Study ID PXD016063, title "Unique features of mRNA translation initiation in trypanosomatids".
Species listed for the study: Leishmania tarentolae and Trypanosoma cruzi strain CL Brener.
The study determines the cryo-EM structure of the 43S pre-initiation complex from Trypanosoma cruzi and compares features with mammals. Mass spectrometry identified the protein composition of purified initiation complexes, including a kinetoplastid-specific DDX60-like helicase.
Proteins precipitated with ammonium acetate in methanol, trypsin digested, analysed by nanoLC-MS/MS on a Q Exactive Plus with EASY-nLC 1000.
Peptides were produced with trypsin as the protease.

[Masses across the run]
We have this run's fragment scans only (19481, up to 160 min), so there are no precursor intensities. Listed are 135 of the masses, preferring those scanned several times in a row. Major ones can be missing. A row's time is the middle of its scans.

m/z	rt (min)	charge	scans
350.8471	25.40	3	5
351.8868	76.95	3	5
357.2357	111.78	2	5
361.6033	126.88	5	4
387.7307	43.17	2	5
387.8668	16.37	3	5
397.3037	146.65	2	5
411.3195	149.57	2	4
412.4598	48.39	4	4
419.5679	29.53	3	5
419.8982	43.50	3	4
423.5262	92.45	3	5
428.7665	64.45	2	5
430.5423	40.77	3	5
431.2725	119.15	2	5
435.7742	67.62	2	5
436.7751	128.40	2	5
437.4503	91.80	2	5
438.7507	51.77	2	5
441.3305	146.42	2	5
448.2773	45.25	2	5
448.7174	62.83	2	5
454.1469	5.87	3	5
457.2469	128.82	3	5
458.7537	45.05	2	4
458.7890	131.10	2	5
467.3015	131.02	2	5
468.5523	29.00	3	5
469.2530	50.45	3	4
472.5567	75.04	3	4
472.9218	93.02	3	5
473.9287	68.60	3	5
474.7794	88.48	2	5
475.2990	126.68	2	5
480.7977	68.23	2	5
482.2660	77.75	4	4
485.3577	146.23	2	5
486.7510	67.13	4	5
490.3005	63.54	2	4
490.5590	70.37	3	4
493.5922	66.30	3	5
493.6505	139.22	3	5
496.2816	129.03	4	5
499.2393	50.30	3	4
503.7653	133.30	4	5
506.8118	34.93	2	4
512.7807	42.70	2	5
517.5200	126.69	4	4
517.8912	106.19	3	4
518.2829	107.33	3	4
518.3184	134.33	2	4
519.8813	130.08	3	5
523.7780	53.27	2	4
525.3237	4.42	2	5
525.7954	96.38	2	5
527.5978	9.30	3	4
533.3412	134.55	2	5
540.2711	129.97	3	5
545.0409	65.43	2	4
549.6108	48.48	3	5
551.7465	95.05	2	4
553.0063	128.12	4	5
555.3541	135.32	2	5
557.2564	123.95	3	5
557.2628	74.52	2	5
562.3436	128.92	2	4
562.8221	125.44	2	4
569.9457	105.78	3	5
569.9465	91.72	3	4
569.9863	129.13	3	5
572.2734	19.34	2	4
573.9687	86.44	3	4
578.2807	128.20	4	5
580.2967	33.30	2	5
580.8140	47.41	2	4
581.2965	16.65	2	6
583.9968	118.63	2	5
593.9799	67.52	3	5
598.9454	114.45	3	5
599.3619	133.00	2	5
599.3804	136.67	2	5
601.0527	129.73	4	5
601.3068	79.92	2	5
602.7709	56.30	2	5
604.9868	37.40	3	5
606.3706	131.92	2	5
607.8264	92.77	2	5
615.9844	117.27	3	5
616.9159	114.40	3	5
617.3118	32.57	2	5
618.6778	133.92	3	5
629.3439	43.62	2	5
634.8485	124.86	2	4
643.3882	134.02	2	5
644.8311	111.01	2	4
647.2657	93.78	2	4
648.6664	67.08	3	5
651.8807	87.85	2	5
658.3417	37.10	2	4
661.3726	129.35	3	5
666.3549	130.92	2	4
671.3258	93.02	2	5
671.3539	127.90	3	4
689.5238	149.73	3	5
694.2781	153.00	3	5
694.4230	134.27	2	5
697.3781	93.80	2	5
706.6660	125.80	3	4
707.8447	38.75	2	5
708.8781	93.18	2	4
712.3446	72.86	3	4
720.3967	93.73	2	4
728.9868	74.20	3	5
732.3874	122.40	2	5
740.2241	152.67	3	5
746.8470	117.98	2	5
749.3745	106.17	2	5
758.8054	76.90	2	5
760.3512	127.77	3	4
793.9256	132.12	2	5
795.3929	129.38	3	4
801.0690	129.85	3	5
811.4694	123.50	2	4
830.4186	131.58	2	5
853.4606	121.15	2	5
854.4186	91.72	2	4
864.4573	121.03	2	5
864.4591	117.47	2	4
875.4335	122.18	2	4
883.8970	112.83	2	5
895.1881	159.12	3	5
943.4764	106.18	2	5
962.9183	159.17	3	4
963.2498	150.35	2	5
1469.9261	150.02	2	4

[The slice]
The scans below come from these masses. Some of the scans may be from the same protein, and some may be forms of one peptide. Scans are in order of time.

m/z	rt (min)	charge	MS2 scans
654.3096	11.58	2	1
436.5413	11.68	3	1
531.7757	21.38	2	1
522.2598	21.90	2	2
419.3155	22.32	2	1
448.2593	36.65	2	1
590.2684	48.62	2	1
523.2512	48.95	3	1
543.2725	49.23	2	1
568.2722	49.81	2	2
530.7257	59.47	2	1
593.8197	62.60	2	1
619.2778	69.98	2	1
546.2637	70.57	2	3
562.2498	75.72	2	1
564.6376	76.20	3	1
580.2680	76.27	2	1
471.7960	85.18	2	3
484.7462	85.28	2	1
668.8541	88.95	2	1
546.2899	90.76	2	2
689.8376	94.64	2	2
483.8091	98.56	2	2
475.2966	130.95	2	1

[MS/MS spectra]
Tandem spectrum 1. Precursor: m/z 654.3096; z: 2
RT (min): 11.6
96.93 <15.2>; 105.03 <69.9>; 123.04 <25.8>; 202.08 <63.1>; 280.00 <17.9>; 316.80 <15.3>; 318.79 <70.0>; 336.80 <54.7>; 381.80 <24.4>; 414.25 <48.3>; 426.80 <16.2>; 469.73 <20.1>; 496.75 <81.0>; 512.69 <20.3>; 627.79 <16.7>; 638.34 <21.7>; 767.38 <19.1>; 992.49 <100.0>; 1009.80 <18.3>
Interpretation: SNNPQESHPAAR (confidence 90%)
Ion assignments: 202.08 b2+ | 414.25 y4+ | 496.75 y9++ | 638.34 y6+ | 767.38 y7+ | 992.49 y9+

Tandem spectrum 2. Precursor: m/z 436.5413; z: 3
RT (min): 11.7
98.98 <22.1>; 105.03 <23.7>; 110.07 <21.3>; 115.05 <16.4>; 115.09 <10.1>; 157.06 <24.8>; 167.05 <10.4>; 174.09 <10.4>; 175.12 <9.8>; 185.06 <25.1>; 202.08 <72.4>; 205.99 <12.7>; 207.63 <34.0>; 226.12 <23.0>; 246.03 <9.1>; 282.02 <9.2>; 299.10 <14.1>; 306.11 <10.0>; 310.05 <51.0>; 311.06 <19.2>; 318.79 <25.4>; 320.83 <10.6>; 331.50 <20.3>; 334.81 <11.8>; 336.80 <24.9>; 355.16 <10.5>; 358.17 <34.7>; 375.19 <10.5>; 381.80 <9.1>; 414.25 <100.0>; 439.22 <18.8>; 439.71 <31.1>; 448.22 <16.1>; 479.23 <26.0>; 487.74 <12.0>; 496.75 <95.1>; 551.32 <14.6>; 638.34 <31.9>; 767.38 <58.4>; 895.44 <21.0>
The same neutral mass as scan 1, in a different charge state and at about the same time. Shared peaks include scan 1's b2+, y4+, y6+, y7+ and y9++.
Interpretation: SNNPQESHPAAR (confidence 99%)
Ion assignments: 110.07 Imm-H | 174.09 a2+ | 175.12 y1+ | 185.06 b2-NH3+ | 202.08 b2+ | 207.63 y4++ | 226.12 PQ internal | 299.10 b3-NH3+ | 331.50 y9+++ | 355.16 PQE internal | 375.19 y7-H2O++ | 414.25 y4+ | 439.22 y8-H2O++ | 439.71 y8-NH3++ | 448.22 y8++ | 487.74 y9-H2O++ | 496.75 y9++ | 638.34 y6+ | 767.38 y7+ | 895.44 y8+

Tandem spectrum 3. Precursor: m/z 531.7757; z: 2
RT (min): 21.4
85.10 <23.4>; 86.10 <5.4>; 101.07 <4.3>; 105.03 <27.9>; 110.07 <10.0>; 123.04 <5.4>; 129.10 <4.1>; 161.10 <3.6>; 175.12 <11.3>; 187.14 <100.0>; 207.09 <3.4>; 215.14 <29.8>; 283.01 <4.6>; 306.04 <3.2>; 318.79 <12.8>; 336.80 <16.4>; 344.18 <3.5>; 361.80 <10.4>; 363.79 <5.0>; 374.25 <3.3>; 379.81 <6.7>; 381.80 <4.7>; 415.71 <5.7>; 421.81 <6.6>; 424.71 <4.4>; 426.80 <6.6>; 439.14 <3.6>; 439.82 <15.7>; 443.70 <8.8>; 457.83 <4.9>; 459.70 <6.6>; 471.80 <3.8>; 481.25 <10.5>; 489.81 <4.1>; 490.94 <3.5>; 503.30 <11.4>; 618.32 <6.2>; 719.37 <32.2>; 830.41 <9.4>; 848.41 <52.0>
Interpretation: TLETDEAKR (confidence 99%)
Ion assignments: 86.10 Imm-L/I | 175.12 y1+ | 187.14 a2+ | 215.14 b2+ | 344.18 b3+ | 374.25 y3+ | 415.71 y7-H2O++ | 424.71 y7++ | 481.25 y8++ | 503.30 y4+ | 618.32 y5+ | 719.37 y6+ | 830.41 y7-H2O+ | 848.41 y7+

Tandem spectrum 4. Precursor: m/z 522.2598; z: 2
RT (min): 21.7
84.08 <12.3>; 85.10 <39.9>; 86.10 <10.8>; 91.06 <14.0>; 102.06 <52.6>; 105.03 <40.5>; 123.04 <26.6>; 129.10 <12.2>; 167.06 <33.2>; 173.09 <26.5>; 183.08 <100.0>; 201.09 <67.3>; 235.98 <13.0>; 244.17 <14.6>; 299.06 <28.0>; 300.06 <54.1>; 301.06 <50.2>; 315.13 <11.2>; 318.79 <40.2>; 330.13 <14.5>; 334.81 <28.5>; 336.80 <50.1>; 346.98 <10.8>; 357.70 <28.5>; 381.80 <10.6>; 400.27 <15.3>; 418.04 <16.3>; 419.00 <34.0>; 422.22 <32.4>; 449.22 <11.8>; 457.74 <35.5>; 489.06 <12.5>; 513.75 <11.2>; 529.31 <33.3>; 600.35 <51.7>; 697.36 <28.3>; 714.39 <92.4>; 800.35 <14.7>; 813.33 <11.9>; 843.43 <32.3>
Interpretation: (+42.01)-SAENAERPK (confidence 99%)
Ion assignments: 84.08 Imm-K-NH3 | 102.06 a1+ | 129.10 y1-H2O+ | 173.09 a2+ | 183.08 b2-H2O+ | 201.09 b2+ | 244.17 y2+ | 315.13 AEN internal | 330.13 b3+ | 357.70 y6++ | 400.27 y3+ | 422.22 y7++ | 449.22 y8-NH3++ | 457.74 y8++ | 513.75 p-NH3++ | 529.31 y4+ | 600.35 y5+ | 697.36 y6-NH3+ | 714.39 y6+ | 800.35 b7+ | 843.43 y7+

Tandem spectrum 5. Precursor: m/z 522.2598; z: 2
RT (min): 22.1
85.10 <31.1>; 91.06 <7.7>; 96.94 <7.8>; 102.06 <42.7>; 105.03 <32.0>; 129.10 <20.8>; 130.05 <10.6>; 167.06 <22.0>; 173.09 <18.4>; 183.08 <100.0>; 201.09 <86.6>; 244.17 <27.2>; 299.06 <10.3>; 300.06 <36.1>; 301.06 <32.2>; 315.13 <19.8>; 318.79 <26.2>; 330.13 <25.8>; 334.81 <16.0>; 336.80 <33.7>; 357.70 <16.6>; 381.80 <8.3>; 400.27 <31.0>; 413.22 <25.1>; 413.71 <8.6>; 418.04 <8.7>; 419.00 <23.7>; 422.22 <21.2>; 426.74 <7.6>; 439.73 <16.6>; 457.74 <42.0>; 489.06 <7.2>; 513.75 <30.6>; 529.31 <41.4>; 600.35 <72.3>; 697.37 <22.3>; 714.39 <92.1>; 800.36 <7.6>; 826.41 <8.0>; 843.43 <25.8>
Same precursor as scan 4 and at about the same time. Shared peaks include that scan's y3+, y4+, y5+, y6+, y6++, y7+, y7++ and y8++.
Interpretation: (+42.01)-SAENAERPK (confidence 99%)
Ion assignments: 102.06 a1+ | 129.10 y1-H2O+ | 130.05 b1+ | 173.09 a2+ | 183.08 b2-H2O+ | 201.09 b2+ | 244.17 y2+ | 315.13 AEN internal | 330.13 b3+ | 357.70 y6++ | 400.27 y3+ | 413.22 y7-H2O++ | 413.71 y7-NH3++ | 422.22 y7++ | 457.74 y8++ | 513.75 p-NH3++ | 529.31 y4+ | 600.35 y5+ | 697.37 y6-NH3+ | 714.39 y6+ | 800.36 b7+ | 826.41 y7-NH3+ | 843.43 y7+

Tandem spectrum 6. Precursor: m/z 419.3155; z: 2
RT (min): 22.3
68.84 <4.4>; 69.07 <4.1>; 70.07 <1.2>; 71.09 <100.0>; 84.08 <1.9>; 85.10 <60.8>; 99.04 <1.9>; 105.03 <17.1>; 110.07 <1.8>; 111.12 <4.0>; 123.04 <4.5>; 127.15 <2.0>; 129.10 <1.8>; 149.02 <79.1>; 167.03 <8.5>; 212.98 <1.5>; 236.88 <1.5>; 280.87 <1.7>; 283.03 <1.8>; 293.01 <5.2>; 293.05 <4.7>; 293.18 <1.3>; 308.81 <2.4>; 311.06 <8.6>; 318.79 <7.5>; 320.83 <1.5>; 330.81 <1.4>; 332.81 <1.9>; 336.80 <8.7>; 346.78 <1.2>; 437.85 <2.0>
Interpretation: no peptide assigned

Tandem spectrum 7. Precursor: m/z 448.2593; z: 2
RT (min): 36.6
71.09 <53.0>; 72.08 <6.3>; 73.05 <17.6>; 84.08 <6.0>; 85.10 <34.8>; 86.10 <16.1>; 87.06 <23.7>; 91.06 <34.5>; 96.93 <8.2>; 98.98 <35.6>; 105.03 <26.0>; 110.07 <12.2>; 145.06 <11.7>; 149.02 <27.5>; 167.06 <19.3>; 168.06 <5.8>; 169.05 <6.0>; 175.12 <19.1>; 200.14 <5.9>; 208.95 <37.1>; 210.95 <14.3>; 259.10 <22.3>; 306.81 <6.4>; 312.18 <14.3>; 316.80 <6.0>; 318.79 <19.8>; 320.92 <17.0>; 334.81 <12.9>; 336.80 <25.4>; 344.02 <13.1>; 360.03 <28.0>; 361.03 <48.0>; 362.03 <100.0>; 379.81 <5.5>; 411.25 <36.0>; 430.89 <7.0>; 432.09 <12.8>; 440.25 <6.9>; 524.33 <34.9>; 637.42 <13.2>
Interpretation: SGNLLVHR (confidence 98%)
Ion assignments: 72.08 Imm-V | 86.10 Imm-L/I | 87.06 Imm-N | 110.07 Imm-H | 145.06 b2+ | 175.12 y1+ | 259.10 b3+ | 312.18 y2+ | 411.25 y3+ | 524.33 y4+ | 637.42 y5+

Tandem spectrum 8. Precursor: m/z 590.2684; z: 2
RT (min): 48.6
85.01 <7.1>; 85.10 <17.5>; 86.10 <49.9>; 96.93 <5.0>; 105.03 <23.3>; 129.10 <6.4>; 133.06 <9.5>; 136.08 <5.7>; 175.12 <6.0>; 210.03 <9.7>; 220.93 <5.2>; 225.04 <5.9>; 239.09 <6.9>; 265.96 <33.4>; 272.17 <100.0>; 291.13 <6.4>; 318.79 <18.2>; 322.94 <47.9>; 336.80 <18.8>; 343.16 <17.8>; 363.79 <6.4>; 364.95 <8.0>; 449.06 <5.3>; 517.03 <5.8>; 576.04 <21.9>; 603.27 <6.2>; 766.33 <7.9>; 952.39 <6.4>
Interpretation: LNDAYTDDPR (confidence 99%)
Ion assignments: 86.10 Imm-L/I | 136.08 Imm-Y | 175.12 y1+ | 272.17 y2+ | 343.16 b3+ | 603.27 y5+ | 766.33 y6+ | 952.39 y8+

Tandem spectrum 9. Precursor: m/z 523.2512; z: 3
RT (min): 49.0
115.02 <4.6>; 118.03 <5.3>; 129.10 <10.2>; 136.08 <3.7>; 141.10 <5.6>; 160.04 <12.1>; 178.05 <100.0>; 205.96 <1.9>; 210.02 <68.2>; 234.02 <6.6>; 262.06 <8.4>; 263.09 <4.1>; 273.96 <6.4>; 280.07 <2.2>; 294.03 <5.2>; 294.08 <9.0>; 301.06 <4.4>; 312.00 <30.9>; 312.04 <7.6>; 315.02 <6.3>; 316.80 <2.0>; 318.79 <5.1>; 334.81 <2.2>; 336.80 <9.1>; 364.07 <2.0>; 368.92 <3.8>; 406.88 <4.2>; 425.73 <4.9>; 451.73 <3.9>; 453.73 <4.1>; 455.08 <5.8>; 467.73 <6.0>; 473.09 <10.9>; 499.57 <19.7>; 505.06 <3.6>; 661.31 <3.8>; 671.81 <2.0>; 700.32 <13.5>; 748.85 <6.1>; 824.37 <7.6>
Interpretation: APGFNEKYEEQQK (confidence 90%)
Ion assignments: 129.10 y1-H2O+ | 136.08 Imm-Y | 141.10 a2+ | 467.73 y7-H2O++ | 499.57 y12+++ | 661.31 y5+ | 671.81 y10++ | 700.32 y11++ | 748.85 y12++ | 824.37 y6+

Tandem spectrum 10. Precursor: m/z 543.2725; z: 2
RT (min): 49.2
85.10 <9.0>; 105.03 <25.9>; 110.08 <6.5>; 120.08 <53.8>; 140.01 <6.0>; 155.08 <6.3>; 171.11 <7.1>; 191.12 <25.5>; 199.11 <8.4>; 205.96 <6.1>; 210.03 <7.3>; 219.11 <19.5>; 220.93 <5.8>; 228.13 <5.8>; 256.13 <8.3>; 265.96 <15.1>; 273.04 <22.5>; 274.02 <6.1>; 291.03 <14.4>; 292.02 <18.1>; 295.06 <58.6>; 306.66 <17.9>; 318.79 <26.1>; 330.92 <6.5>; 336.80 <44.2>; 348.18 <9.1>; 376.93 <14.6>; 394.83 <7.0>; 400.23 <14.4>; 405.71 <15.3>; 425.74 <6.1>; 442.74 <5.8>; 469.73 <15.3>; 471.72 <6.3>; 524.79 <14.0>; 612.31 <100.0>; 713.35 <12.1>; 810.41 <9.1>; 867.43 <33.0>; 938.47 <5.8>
Interpretation: FAGPTPDQPR (confidence 99%)
Ion assignments: 120.08 Imm-F | 155.08 GP internal | 171.11 PT-CO internal | 191.12 a2+ | 199.11 PT internal | 219.11 b2+ | 256.13 GPT internal | 306.66 y5++ | 348.18 y6-H2O++ | 400.23 y3+ | 405.71 y7++ | 612.31 y5+ | 713.35 y6+ | 810.41 y7+ | 867.43 y8+ | 938.47 y9+

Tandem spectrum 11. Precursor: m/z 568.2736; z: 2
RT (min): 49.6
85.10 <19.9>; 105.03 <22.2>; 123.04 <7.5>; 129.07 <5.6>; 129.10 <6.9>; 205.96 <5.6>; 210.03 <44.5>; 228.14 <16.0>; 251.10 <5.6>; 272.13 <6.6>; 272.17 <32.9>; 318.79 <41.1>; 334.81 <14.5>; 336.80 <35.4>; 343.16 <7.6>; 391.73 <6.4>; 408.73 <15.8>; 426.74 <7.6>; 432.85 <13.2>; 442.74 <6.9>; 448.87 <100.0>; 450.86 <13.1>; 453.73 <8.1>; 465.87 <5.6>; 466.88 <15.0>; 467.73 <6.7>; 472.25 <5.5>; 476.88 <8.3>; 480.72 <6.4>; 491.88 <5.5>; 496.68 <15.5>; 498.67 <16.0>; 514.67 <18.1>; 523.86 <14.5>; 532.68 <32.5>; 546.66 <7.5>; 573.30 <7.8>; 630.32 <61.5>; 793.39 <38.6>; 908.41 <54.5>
Interpretation: AGVDYGTAEPR (confidence 99%)
Ion assignments: 129.07 b2+ | 228.14 b3+ | 272.13 GVD internal | 272.17 y2+ | 343.16 b4+ | 472.25 y4+ | 573.30 y5+ | 630.32 y6+ | 793.39 y7+ | 908.41 y8+

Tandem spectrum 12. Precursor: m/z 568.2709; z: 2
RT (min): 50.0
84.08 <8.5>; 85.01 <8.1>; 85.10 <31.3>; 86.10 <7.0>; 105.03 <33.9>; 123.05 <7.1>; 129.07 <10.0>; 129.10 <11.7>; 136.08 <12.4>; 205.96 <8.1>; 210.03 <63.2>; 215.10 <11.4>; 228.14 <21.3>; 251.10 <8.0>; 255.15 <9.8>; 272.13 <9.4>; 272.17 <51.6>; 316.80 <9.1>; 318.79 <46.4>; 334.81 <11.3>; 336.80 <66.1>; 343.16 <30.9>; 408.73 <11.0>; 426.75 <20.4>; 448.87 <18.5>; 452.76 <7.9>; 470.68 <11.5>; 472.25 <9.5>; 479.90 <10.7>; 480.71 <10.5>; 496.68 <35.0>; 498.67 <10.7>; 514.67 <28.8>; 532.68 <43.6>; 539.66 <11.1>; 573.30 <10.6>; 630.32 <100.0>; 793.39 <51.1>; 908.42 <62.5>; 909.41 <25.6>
Same precursor as scan 11 and at about the same time. Recurring here: scan 11's b3+, b4+, y2+, y4+, y5+, y6+, y7+ and y8+.
Interpretation: AGVDYGTAEPR (confidence 99%)
Ion assignments: 129.07 b2+ | 136.08 Imm-Y | 228.14 b3+ | 255.15 y2-NH3+ | 272.13 GVD internal | 272.17 y2+ | 343.16 b4+ | 472.25 y4+ | 573.30 y5+ | 630.32 y6+ | 793.39 y7+ | 908.42 y8+

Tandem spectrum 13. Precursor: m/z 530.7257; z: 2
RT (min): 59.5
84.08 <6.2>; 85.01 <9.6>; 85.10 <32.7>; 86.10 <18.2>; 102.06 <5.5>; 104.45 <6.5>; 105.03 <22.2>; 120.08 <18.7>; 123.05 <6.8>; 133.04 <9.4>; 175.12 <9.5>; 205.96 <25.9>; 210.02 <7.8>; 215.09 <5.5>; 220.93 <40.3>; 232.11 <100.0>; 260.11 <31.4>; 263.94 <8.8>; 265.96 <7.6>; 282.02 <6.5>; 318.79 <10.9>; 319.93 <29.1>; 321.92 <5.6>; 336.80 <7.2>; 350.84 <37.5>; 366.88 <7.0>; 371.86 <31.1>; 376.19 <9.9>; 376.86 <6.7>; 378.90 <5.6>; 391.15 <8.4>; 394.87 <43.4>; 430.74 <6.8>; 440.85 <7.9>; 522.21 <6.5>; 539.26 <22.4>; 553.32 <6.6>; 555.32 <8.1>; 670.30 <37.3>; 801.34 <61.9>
Interpretation: C(+57.02)VMMYGGSR (confidence 99%)
Ion assignments: 133.04 a1+ | 175.12 y1+ | 232.11 a2+ | 260.11 b2+ | 376.19 y4+ | 391.15 b3+ | 522.21 p-NH3++ | 539.26 y5+ | 670.30 y6+ | 801.34 y7+

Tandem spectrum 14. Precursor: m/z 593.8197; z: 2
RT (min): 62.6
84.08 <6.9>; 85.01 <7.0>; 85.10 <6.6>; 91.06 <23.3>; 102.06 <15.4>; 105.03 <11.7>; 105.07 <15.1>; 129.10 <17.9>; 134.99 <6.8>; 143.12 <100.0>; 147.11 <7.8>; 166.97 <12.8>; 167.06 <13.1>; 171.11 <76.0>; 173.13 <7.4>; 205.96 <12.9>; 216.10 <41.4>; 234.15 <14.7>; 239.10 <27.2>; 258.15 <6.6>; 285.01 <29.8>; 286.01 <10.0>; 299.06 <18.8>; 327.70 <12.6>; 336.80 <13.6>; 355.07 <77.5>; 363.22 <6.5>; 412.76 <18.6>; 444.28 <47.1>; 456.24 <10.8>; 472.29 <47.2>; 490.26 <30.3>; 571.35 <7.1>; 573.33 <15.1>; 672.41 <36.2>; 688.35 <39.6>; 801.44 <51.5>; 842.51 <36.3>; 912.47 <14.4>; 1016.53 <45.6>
Interpretation: AVSQIDEPLSK (confidence 99%)
Ion assignments: 84.08 Imm-K-NH3 | 102.06 Imm-E | 129.10 y1-H2O+ | 143.12 a2+ | 147.11 y1+ | 171.11 b2+ | 216.10 SQ internal | 234.15 y2+ | 258.15 b3+ | 444.28 y4+ | 456.24 y8-H2O++ | 573.33 y5+ | 688.35 y6+ | 801.44 y7+ | 912.47 y8-NH3+ | 1016.53 y9+

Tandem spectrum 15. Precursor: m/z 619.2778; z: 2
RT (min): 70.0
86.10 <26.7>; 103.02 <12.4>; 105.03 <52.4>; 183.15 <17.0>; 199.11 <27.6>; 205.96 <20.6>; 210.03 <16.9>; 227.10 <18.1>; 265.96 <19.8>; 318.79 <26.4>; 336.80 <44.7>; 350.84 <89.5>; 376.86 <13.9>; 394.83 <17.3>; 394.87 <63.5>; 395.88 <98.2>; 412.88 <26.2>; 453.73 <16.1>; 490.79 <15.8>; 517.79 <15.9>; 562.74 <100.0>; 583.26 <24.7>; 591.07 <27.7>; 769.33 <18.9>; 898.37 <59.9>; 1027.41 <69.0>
Interpretation: LPEEDAYMNR (confidence 99%)
Ion assignments: 86.10 Imm-L/I | 183.15 a2+ | 562.74 y9++ | 583.26 y4+ | 769.33 y6+ | 898.37 y7+ | 1027.41 y8+

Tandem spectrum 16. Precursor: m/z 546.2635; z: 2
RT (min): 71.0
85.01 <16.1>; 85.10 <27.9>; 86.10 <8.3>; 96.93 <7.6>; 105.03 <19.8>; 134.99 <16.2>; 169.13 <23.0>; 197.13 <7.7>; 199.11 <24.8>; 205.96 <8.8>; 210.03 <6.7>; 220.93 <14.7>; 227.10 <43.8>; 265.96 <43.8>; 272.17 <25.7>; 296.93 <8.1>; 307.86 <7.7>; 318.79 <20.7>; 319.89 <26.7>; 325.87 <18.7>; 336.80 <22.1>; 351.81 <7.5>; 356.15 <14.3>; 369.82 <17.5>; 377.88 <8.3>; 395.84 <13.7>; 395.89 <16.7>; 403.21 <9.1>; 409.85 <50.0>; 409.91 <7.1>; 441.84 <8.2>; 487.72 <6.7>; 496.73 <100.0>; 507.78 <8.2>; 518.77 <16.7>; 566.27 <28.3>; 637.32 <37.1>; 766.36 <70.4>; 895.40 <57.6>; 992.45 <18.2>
Interpretation: VPEEAYMPR (confidence 99%)
Ion assignments: 169.13 a2+ | 197.13 b2+ | 199.11 PE-CO internal | 227.10 PE internal | 272.17 y2+ | 356.15 PEE internal | 403.21 y3+ | 487.72 y8-H2O++ | 496.73 y8++ | 566.27 y4+ | 637.32 y5+ | 766.36 y6+ | 895.40 y7+ | 992.45 y8+

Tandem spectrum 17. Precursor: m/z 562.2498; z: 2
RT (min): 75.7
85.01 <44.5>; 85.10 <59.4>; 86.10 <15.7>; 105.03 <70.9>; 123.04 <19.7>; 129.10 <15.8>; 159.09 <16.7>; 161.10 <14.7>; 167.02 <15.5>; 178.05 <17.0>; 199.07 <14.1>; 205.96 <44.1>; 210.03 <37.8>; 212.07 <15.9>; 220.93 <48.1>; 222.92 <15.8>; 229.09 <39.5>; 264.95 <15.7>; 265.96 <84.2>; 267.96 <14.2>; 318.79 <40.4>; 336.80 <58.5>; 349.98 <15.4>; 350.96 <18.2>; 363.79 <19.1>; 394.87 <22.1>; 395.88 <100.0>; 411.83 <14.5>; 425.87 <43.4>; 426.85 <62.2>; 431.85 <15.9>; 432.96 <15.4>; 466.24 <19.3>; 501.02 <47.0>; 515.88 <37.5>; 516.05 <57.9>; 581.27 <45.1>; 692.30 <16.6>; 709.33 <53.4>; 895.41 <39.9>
Interpretation: NNWQDFSGR (confidence 99%)
Ion assignments: 159.09 Imm-W | 212.07 b2-NH3+ | 229.09 b2+ | 466.24 y4+ | 581.27 y5+ | 709.33 y6+ | 895.41 y7+

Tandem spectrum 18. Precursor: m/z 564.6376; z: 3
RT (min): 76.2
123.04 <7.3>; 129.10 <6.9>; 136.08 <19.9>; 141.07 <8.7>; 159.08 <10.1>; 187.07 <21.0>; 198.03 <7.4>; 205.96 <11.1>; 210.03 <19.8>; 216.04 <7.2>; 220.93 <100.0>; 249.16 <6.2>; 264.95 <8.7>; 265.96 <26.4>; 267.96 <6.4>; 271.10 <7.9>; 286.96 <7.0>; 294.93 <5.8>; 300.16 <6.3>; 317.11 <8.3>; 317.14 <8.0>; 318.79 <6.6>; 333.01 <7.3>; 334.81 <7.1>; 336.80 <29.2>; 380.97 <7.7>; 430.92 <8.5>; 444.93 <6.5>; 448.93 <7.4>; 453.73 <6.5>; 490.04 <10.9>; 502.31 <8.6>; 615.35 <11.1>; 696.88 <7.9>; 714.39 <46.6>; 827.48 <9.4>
Interpretation: GELYTTTVLPDKQAR (confidence 90%)
Ion assignments: 136.08 Imm-Y | 159.08 a2+ | 187.07 b2+ | 300.16 b3+ | 502.31 y4+ | 615.35 y11++ | 696.88 y12++ | 714.39 y6+ | 827.48 y7+

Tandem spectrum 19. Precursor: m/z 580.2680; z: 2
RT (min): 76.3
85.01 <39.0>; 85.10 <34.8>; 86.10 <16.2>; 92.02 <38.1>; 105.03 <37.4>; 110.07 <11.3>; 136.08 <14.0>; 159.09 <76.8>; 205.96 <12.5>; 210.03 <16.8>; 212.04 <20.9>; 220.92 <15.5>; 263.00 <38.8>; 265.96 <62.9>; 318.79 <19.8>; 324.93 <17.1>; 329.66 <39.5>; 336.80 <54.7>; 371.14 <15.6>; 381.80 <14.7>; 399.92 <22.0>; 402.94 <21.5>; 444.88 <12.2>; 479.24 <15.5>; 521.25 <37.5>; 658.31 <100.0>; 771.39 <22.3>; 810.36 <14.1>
Interpretation: DSWLHSVC(+57.02)R (confidence 85%) / other (confidence 15%)
Ion assignments: 86.10 Imm-L/I | 110.07 Imm-H | 159.09 Imm-W | 329.66 y5++ | 371.14 b3-H2O+ | 479.24 y7++ | 521.25 y4+ | 658.31 y5+ | 771.39 y6+

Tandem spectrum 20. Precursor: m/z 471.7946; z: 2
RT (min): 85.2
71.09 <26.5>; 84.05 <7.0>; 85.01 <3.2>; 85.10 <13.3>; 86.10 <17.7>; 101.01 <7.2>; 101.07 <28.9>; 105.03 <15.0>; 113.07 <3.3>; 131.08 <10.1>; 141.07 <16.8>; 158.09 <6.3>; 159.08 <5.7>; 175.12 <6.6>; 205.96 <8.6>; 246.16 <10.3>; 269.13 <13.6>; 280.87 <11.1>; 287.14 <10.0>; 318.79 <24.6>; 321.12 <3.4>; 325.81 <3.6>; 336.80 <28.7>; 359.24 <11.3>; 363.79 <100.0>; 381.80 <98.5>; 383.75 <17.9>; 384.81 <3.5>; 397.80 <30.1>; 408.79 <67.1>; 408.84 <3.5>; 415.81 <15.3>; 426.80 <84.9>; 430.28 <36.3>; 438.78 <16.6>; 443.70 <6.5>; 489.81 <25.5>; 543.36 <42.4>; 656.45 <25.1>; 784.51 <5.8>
Interpretation: GTQLLALAR (confidence 90%)
Ion assignments: 84.05 Imm-Q-NH3 | 86.10 Imm-L/I | 101.07 Imm-Q | 131.08 a2+ | 141.07 b2-H2O+ | 158.09 y1-NH3+ | 159.08 b2+ | 175.12 y1+ | 246.16 y2+ | 269.13 b3-H2O+ | 287.14 b3+ | 359.24 y3+ | 430.28 y4+ | 543.36 y5+ | 656.45 y6+ | 784.51 y7+

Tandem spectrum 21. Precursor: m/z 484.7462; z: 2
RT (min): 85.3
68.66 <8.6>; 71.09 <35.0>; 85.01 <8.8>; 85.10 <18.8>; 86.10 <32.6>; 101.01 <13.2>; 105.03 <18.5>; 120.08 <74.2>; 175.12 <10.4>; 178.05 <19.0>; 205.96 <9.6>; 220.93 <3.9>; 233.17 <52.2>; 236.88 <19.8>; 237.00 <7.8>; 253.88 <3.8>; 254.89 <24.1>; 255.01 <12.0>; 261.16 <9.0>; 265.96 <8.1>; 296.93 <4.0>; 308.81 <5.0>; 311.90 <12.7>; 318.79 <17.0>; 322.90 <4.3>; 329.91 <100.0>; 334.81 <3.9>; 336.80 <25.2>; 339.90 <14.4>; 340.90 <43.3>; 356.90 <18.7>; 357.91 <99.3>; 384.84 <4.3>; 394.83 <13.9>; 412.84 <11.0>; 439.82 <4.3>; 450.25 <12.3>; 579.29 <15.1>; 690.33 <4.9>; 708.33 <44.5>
Interpretation: FLEEFQR (confidence 98%)
Ion assignments: 86.10 Imm-L/I | 120.08 Imm-F | 175.12 y1+ | 233.17 a2+ | 261.16 b2+ | 450.25 y3+ | 579.29 y4+ | 690.33 y5-H2O+ | 708.33 y5+

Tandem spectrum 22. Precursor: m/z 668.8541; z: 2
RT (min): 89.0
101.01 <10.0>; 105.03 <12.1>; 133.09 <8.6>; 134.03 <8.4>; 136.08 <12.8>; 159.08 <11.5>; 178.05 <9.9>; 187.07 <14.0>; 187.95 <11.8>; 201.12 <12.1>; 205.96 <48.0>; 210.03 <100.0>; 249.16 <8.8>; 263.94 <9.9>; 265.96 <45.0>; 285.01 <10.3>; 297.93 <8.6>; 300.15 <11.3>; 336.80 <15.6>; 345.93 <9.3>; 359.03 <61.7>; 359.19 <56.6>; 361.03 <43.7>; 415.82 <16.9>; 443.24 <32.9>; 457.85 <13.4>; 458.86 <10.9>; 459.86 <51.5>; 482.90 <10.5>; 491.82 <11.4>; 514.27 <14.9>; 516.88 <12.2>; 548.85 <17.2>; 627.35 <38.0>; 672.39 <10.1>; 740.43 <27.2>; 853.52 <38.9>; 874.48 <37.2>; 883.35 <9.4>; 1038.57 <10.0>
Compared with scan 18, this peptide measures about 355.20 Da lighter. Shared peaks include that scan's b2+ and b3+. Shifted by that mass: scan 18's y6+ to 359.19 (y3+ here).
Interpretation: GELYTTTVLPDK (confidence 90%)
Ion assignments: 136.08 Imm-Y | 159.08 a2+ | 187.07 b2+ | 300.15 b3+ | 359.19 y3+ | 672.39 y6+ | 874.48 y8+
Likely also present: EVAGQILLAPGNR/2 at m/z 669.38, with 443.24 y4+ | 514.27 y5+ | 627.35 y6+ | 853.52 y8+

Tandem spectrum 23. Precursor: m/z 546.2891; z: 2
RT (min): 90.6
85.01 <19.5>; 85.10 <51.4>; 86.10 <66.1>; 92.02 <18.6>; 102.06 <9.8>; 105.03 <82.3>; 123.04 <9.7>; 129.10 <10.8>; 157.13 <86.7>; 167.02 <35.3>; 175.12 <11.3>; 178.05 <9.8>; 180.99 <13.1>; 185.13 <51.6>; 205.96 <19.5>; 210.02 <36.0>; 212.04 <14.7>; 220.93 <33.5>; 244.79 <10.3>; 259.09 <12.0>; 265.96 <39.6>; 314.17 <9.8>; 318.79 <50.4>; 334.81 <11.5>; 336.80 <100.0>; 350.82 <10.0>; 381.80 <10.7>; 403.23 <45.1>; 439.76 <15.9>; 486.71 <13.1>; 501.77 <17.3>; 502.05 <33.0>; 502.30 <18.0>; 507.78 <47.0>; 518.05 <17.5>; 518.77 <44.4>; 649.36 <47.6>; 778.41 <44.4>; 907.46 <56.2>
Interpretation: ALEEFVVER (confidence 99%)
Ion assignments: 86.10 Imm-L/I | 102.06 Imm-E | 157.13 a2+ | 175.12 y1+ | 185.13 b2+ | 314.17 b3+ | 403.23 y3+ | 501.77 y8-H2O++ | 502.30 y4+ | 649.36 y5+ | 778.41 y6+ | 907.46 y7+

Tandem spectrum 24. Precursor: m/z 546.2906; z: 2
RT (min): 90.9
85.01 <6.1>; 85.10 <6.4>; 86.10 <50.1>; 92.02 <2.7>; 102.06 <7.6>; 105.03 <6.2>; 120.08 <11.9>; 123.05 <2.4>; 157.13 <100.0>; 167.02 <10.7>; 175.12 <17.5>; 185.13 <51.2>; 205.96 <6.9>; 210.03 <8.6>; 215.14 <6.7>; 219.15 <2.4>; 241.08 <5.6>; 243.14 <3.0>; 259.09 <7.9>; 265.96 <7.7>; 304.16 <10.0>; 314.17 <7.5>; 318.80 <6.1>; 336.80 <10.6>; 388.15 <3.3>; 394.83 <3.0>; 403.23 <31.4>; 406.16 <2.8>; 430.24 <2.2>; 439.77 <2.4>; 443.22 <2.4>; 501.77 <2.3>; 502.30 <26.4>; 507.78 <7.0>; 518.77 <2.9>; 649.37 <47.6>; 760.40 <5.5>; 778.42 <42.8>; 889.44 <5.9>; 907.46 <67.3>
Same precursor as scan 23 and at about the same time. Shared peaks include that scan's b2+, b3+, y1+, y3+, y4+, y5+, y6+ and y7+.
Interpretation: ALEEFVVER (confidence 99%)
Ion assignments: 86.10 Imm-L/I | 102.06 Imm-E | 120.08 Imm-F | 157.13 a2+ | 175.12 y1+ | 185.13 b2+ | 215.14 LE-CO internal | 241.08 EE-H2O internal | 243.14 LE internal | 259.09 EE internal | 304.16 y2+ | 314.17 b3+ | 388.15 EEF-H2O internal | 403.23 y3+ | 406.16 EEF internal | 443.22 b4+ | 501.77 y8-H2O++ | 502.30 y4+ | 649.37 y5+ | 760.40 y6-H2O+ | 778.42 y6+ | 889.44 y7-H2O+ | 907.46 y7+

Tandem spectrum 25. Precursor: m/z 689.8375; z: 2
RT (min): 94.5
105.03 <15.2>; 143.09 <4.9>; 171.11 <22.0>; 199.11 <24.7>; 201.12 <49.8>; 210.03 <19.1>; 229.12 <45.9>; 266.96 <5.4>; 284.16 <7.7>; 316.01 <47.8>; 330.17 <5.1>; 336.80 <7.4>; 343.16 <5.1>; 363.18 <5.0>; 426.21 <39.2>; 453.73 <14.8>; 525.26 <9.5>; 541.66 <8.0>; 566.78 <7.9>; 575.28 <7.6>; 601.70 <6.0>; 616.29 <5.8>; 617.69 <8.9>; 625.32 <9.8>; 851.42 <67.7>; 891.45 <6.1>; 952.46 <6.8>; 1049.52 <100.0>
Interpretation: DLTPTPEYVGMR (confidence 99%)
Ion assignments: 171.11 TP-CO internal | 199.11 TP internal | 201.12 a2+ | 229.12 b2+ | 330.17 b3+ | 363.18 y3+ | 426.21 y7++ | 525.26 y9++ | 566.78 y10-H2O++ | 625.32 b6+ | 851.42 y7+ | 952.46 y8+ | 1049.52 y9+

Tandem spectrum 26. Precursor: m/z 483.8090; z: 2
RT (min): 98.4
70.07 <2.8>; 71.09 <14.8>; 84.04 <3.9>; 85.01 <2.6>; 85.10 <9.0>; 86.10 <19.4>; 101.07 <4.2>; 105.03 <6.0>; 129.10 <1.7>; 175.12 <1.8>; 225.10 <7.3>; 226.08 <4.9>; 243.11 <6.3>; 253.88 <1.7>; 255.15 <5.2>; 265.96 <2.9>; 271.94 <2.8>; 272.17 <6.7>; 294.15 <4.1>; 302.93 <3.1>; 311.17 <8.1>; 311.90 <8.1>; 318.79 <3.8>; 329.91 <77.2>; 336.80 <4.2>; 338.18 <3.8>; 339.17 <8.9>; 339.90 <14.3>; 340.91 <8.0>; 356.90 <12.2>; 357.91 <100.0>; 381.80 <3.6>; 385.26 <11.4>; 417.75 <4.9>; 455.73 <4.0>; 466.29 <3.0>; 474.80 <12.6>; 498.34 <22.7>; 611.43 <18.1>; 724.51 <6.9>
Interpretation: QNILLLPR (confidence 99%)
Ion assignments: 70.07 Imm-P | 84.04 Imm-Q-NH3 | 86.10 Imm-L/I | 101.07 a1+ | 175.12 y1+ | 225.10 b2-H2O+ | 226.08 b2-NH3+ | 243.11 b2+ | 255.15 y2-NH3+ | 272.17 y2+ | 338.18 b3-H2O+ | 339.17 b3-NH3+ | 385.26 y3+ | 474.80 p-H2O++ | 498.34 y4+ | 611.43 y5+ | 724.51 y6+

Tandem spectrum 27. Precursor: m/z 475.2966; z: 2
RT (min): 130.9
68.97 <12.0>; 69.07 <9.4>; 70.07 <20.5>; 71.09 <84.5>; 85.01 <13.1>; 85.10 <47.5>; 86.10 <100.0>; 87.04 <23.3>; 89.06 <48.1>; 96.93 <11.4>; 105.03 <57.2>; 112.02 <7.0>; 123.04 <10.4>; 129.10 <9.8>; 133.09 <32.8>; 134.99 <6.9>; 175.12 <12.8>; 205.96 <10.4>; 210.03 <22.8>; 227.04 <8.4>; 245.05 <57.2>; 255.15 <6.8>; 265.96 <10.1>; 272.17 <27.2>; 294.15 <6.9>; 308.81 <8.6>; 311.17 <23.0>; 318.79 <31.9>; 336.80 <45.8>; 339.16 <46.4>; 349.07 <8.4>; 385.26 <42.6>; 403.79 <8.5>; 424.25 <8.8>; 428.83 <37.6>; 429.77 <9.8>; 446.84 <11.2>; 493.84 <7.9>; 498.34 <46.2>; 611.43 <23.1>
Relative to scan 26, the neutral mass is about 17.02 Da lighter. Recurring here: scan 26's y1+, y2+, y3+, y4+ and y5+.
Interpretation: (-17.03)-QNILLLPR (confidence 99%)
Ion assignments: 70.07 Imm-P | 86.10 Imm-L/I | 175.12 y1+ | 255.15 y2-NH3+ | 272.17 y2+ | 311.17 a3+ | 339.16 b3+ | 385.26 y3+ | 498.34 y4+ | 611.43 y5+

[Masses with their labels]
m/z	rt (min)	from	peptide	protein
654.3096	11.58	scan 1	SNNPQESHPAAR	Uncharacterized protein (Q4DD82)
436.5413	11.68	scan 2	SNNPQESHPAAR	Uncharacterized protein (Q4DD82)
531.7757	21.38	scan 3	TLETDEAKR	Protein LTV1 homolog (A0A7J6XZS8)
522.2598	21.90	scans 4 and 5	(+42.01)-SAENAERPK	DNA/RNA-binding protein Alba-like domain-containing protein (Q4CW23)
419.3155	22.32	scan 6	not assigned	-
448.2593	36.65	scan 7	SGNLLVHR	Uncharacterized protein (Q4DRG2)
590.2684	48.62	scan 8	LNDAYTDDPR	Protein LTV1 homolog (A0A7J6XZS8)
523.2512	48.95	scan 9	APGFNEKYEEQQK	DNA/RNA-binding protein Alba-like domain-containing protein (Q4CW23)
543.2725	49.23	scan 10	FAGPTPDQPR	30S ribosomal protein S17, putative (Q4E4R7)
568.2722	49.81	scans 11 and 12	AGVDYGTAEPR	Protein LTV1 homolog (A0A7J6XZS8)
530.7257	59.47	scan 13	C(+57.02)VMMYGGSR	30S ribosomal protein S17, putative (Q4E4R7)
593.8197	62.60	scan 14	AVSQIDEPLSK	Uncharacterized protein (Q4DRG2)
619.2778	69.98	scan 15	LPEEDAYMNR	Protein LTV1 homolog (A0A7J6XZS8)
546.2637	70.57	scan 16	VPEEAYMPR	Uncharacterized protein (Q4DD82)
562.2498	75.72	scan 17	NNWQDFSGR	Large ribosomal subunit protein uL15/eL18 domain-containing protein (Q4DA21)
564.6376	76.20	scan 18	GELYTTTVLPDKQAR	Protein LTV1 homolog (A0A7J6XZS8)
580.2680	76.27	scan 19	DSWLHSVC(+57.02)R	Uncharacterized protein (Q4DRG2)
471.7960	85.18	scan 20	GTQLLALAR	Protein LTV1 homolog (A0A7J6XZS8)
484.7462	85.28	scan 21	FLEEFQR	Protein LTV1 homolog (A0A7J6XZS8)
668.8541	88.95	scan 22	GELYTTTVLPDK	Protein LTV1 homolog (A0A7J6XZS8)
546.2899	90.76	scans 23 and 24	ALEEFVVER	Protein LTV1 homolog (A0A7J6XZS8)
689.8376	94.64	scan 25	DLTPTPEYVGMR	Large ribosomal subunit protein uL15/eL18 domain-containing protein (Q4DA21)
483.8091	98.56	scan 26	QNILLLPR	Uncharacterized protein (Q4DD82)
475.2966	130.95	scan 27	(-17.03)-QNILLLPR	Uncharacterized protein (Q4DD82)

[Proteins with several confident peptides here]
- Scans 1, 2, 16, 26 and 27: 3 peptides of Uncharacterized protein (Tc00.1047053509747.10, Q4DD82, Trypanosoma cruzi). These scans cover residues 87-94 and 129-149 of its 194 residues.
- Scans 3, 8, 11, 12, 15, 18, 20, 21, 22, 23 and 24: 9 peptides of Protein LTV1 homolog (ECC02_007343, A0A7J6XZS8, Trypanosoma cruzi). These scans cover residues 90-99, 193-202, 215-234, 258-279, 392-400 and 436-444 of its 458 residues.
- Scans 4, 5 and 9: 2 peptides of DNA/RNA-binding protein Alba-like domain-containing protein (Tc00.1047053504001.10, Q4CW23, Trypanosoma cruzi). These scans cover residues 2-10 and 94-106 of its 122 residues.
- Scans 7, 14 and 19: 3 peptides of Uncharacterized protein (Tc00.1047053508547.40, Q4DRG2, Trypanosoma cruzi). These scans cover residues 38-57 and 124-131 of its 166 residues.
- Scans 10 and 13: 2 peptides of 30S ribosomal protein S17, putative (Tc00.1047053508461.420, Q4E4R7, Trypanosoma cruzi). These scans cover residues 22-30 and 224-233 of its 309 residues.
- Scans 17 and 25: 2 peptides of Large ribosomal subunit protein uL15/eL18 domain-containing protein (Tc00.1047053506947.100, Q4DA21, Trypanosoma cruzi). These scans cover residues 46-54 and 96-107 of its 374 residues.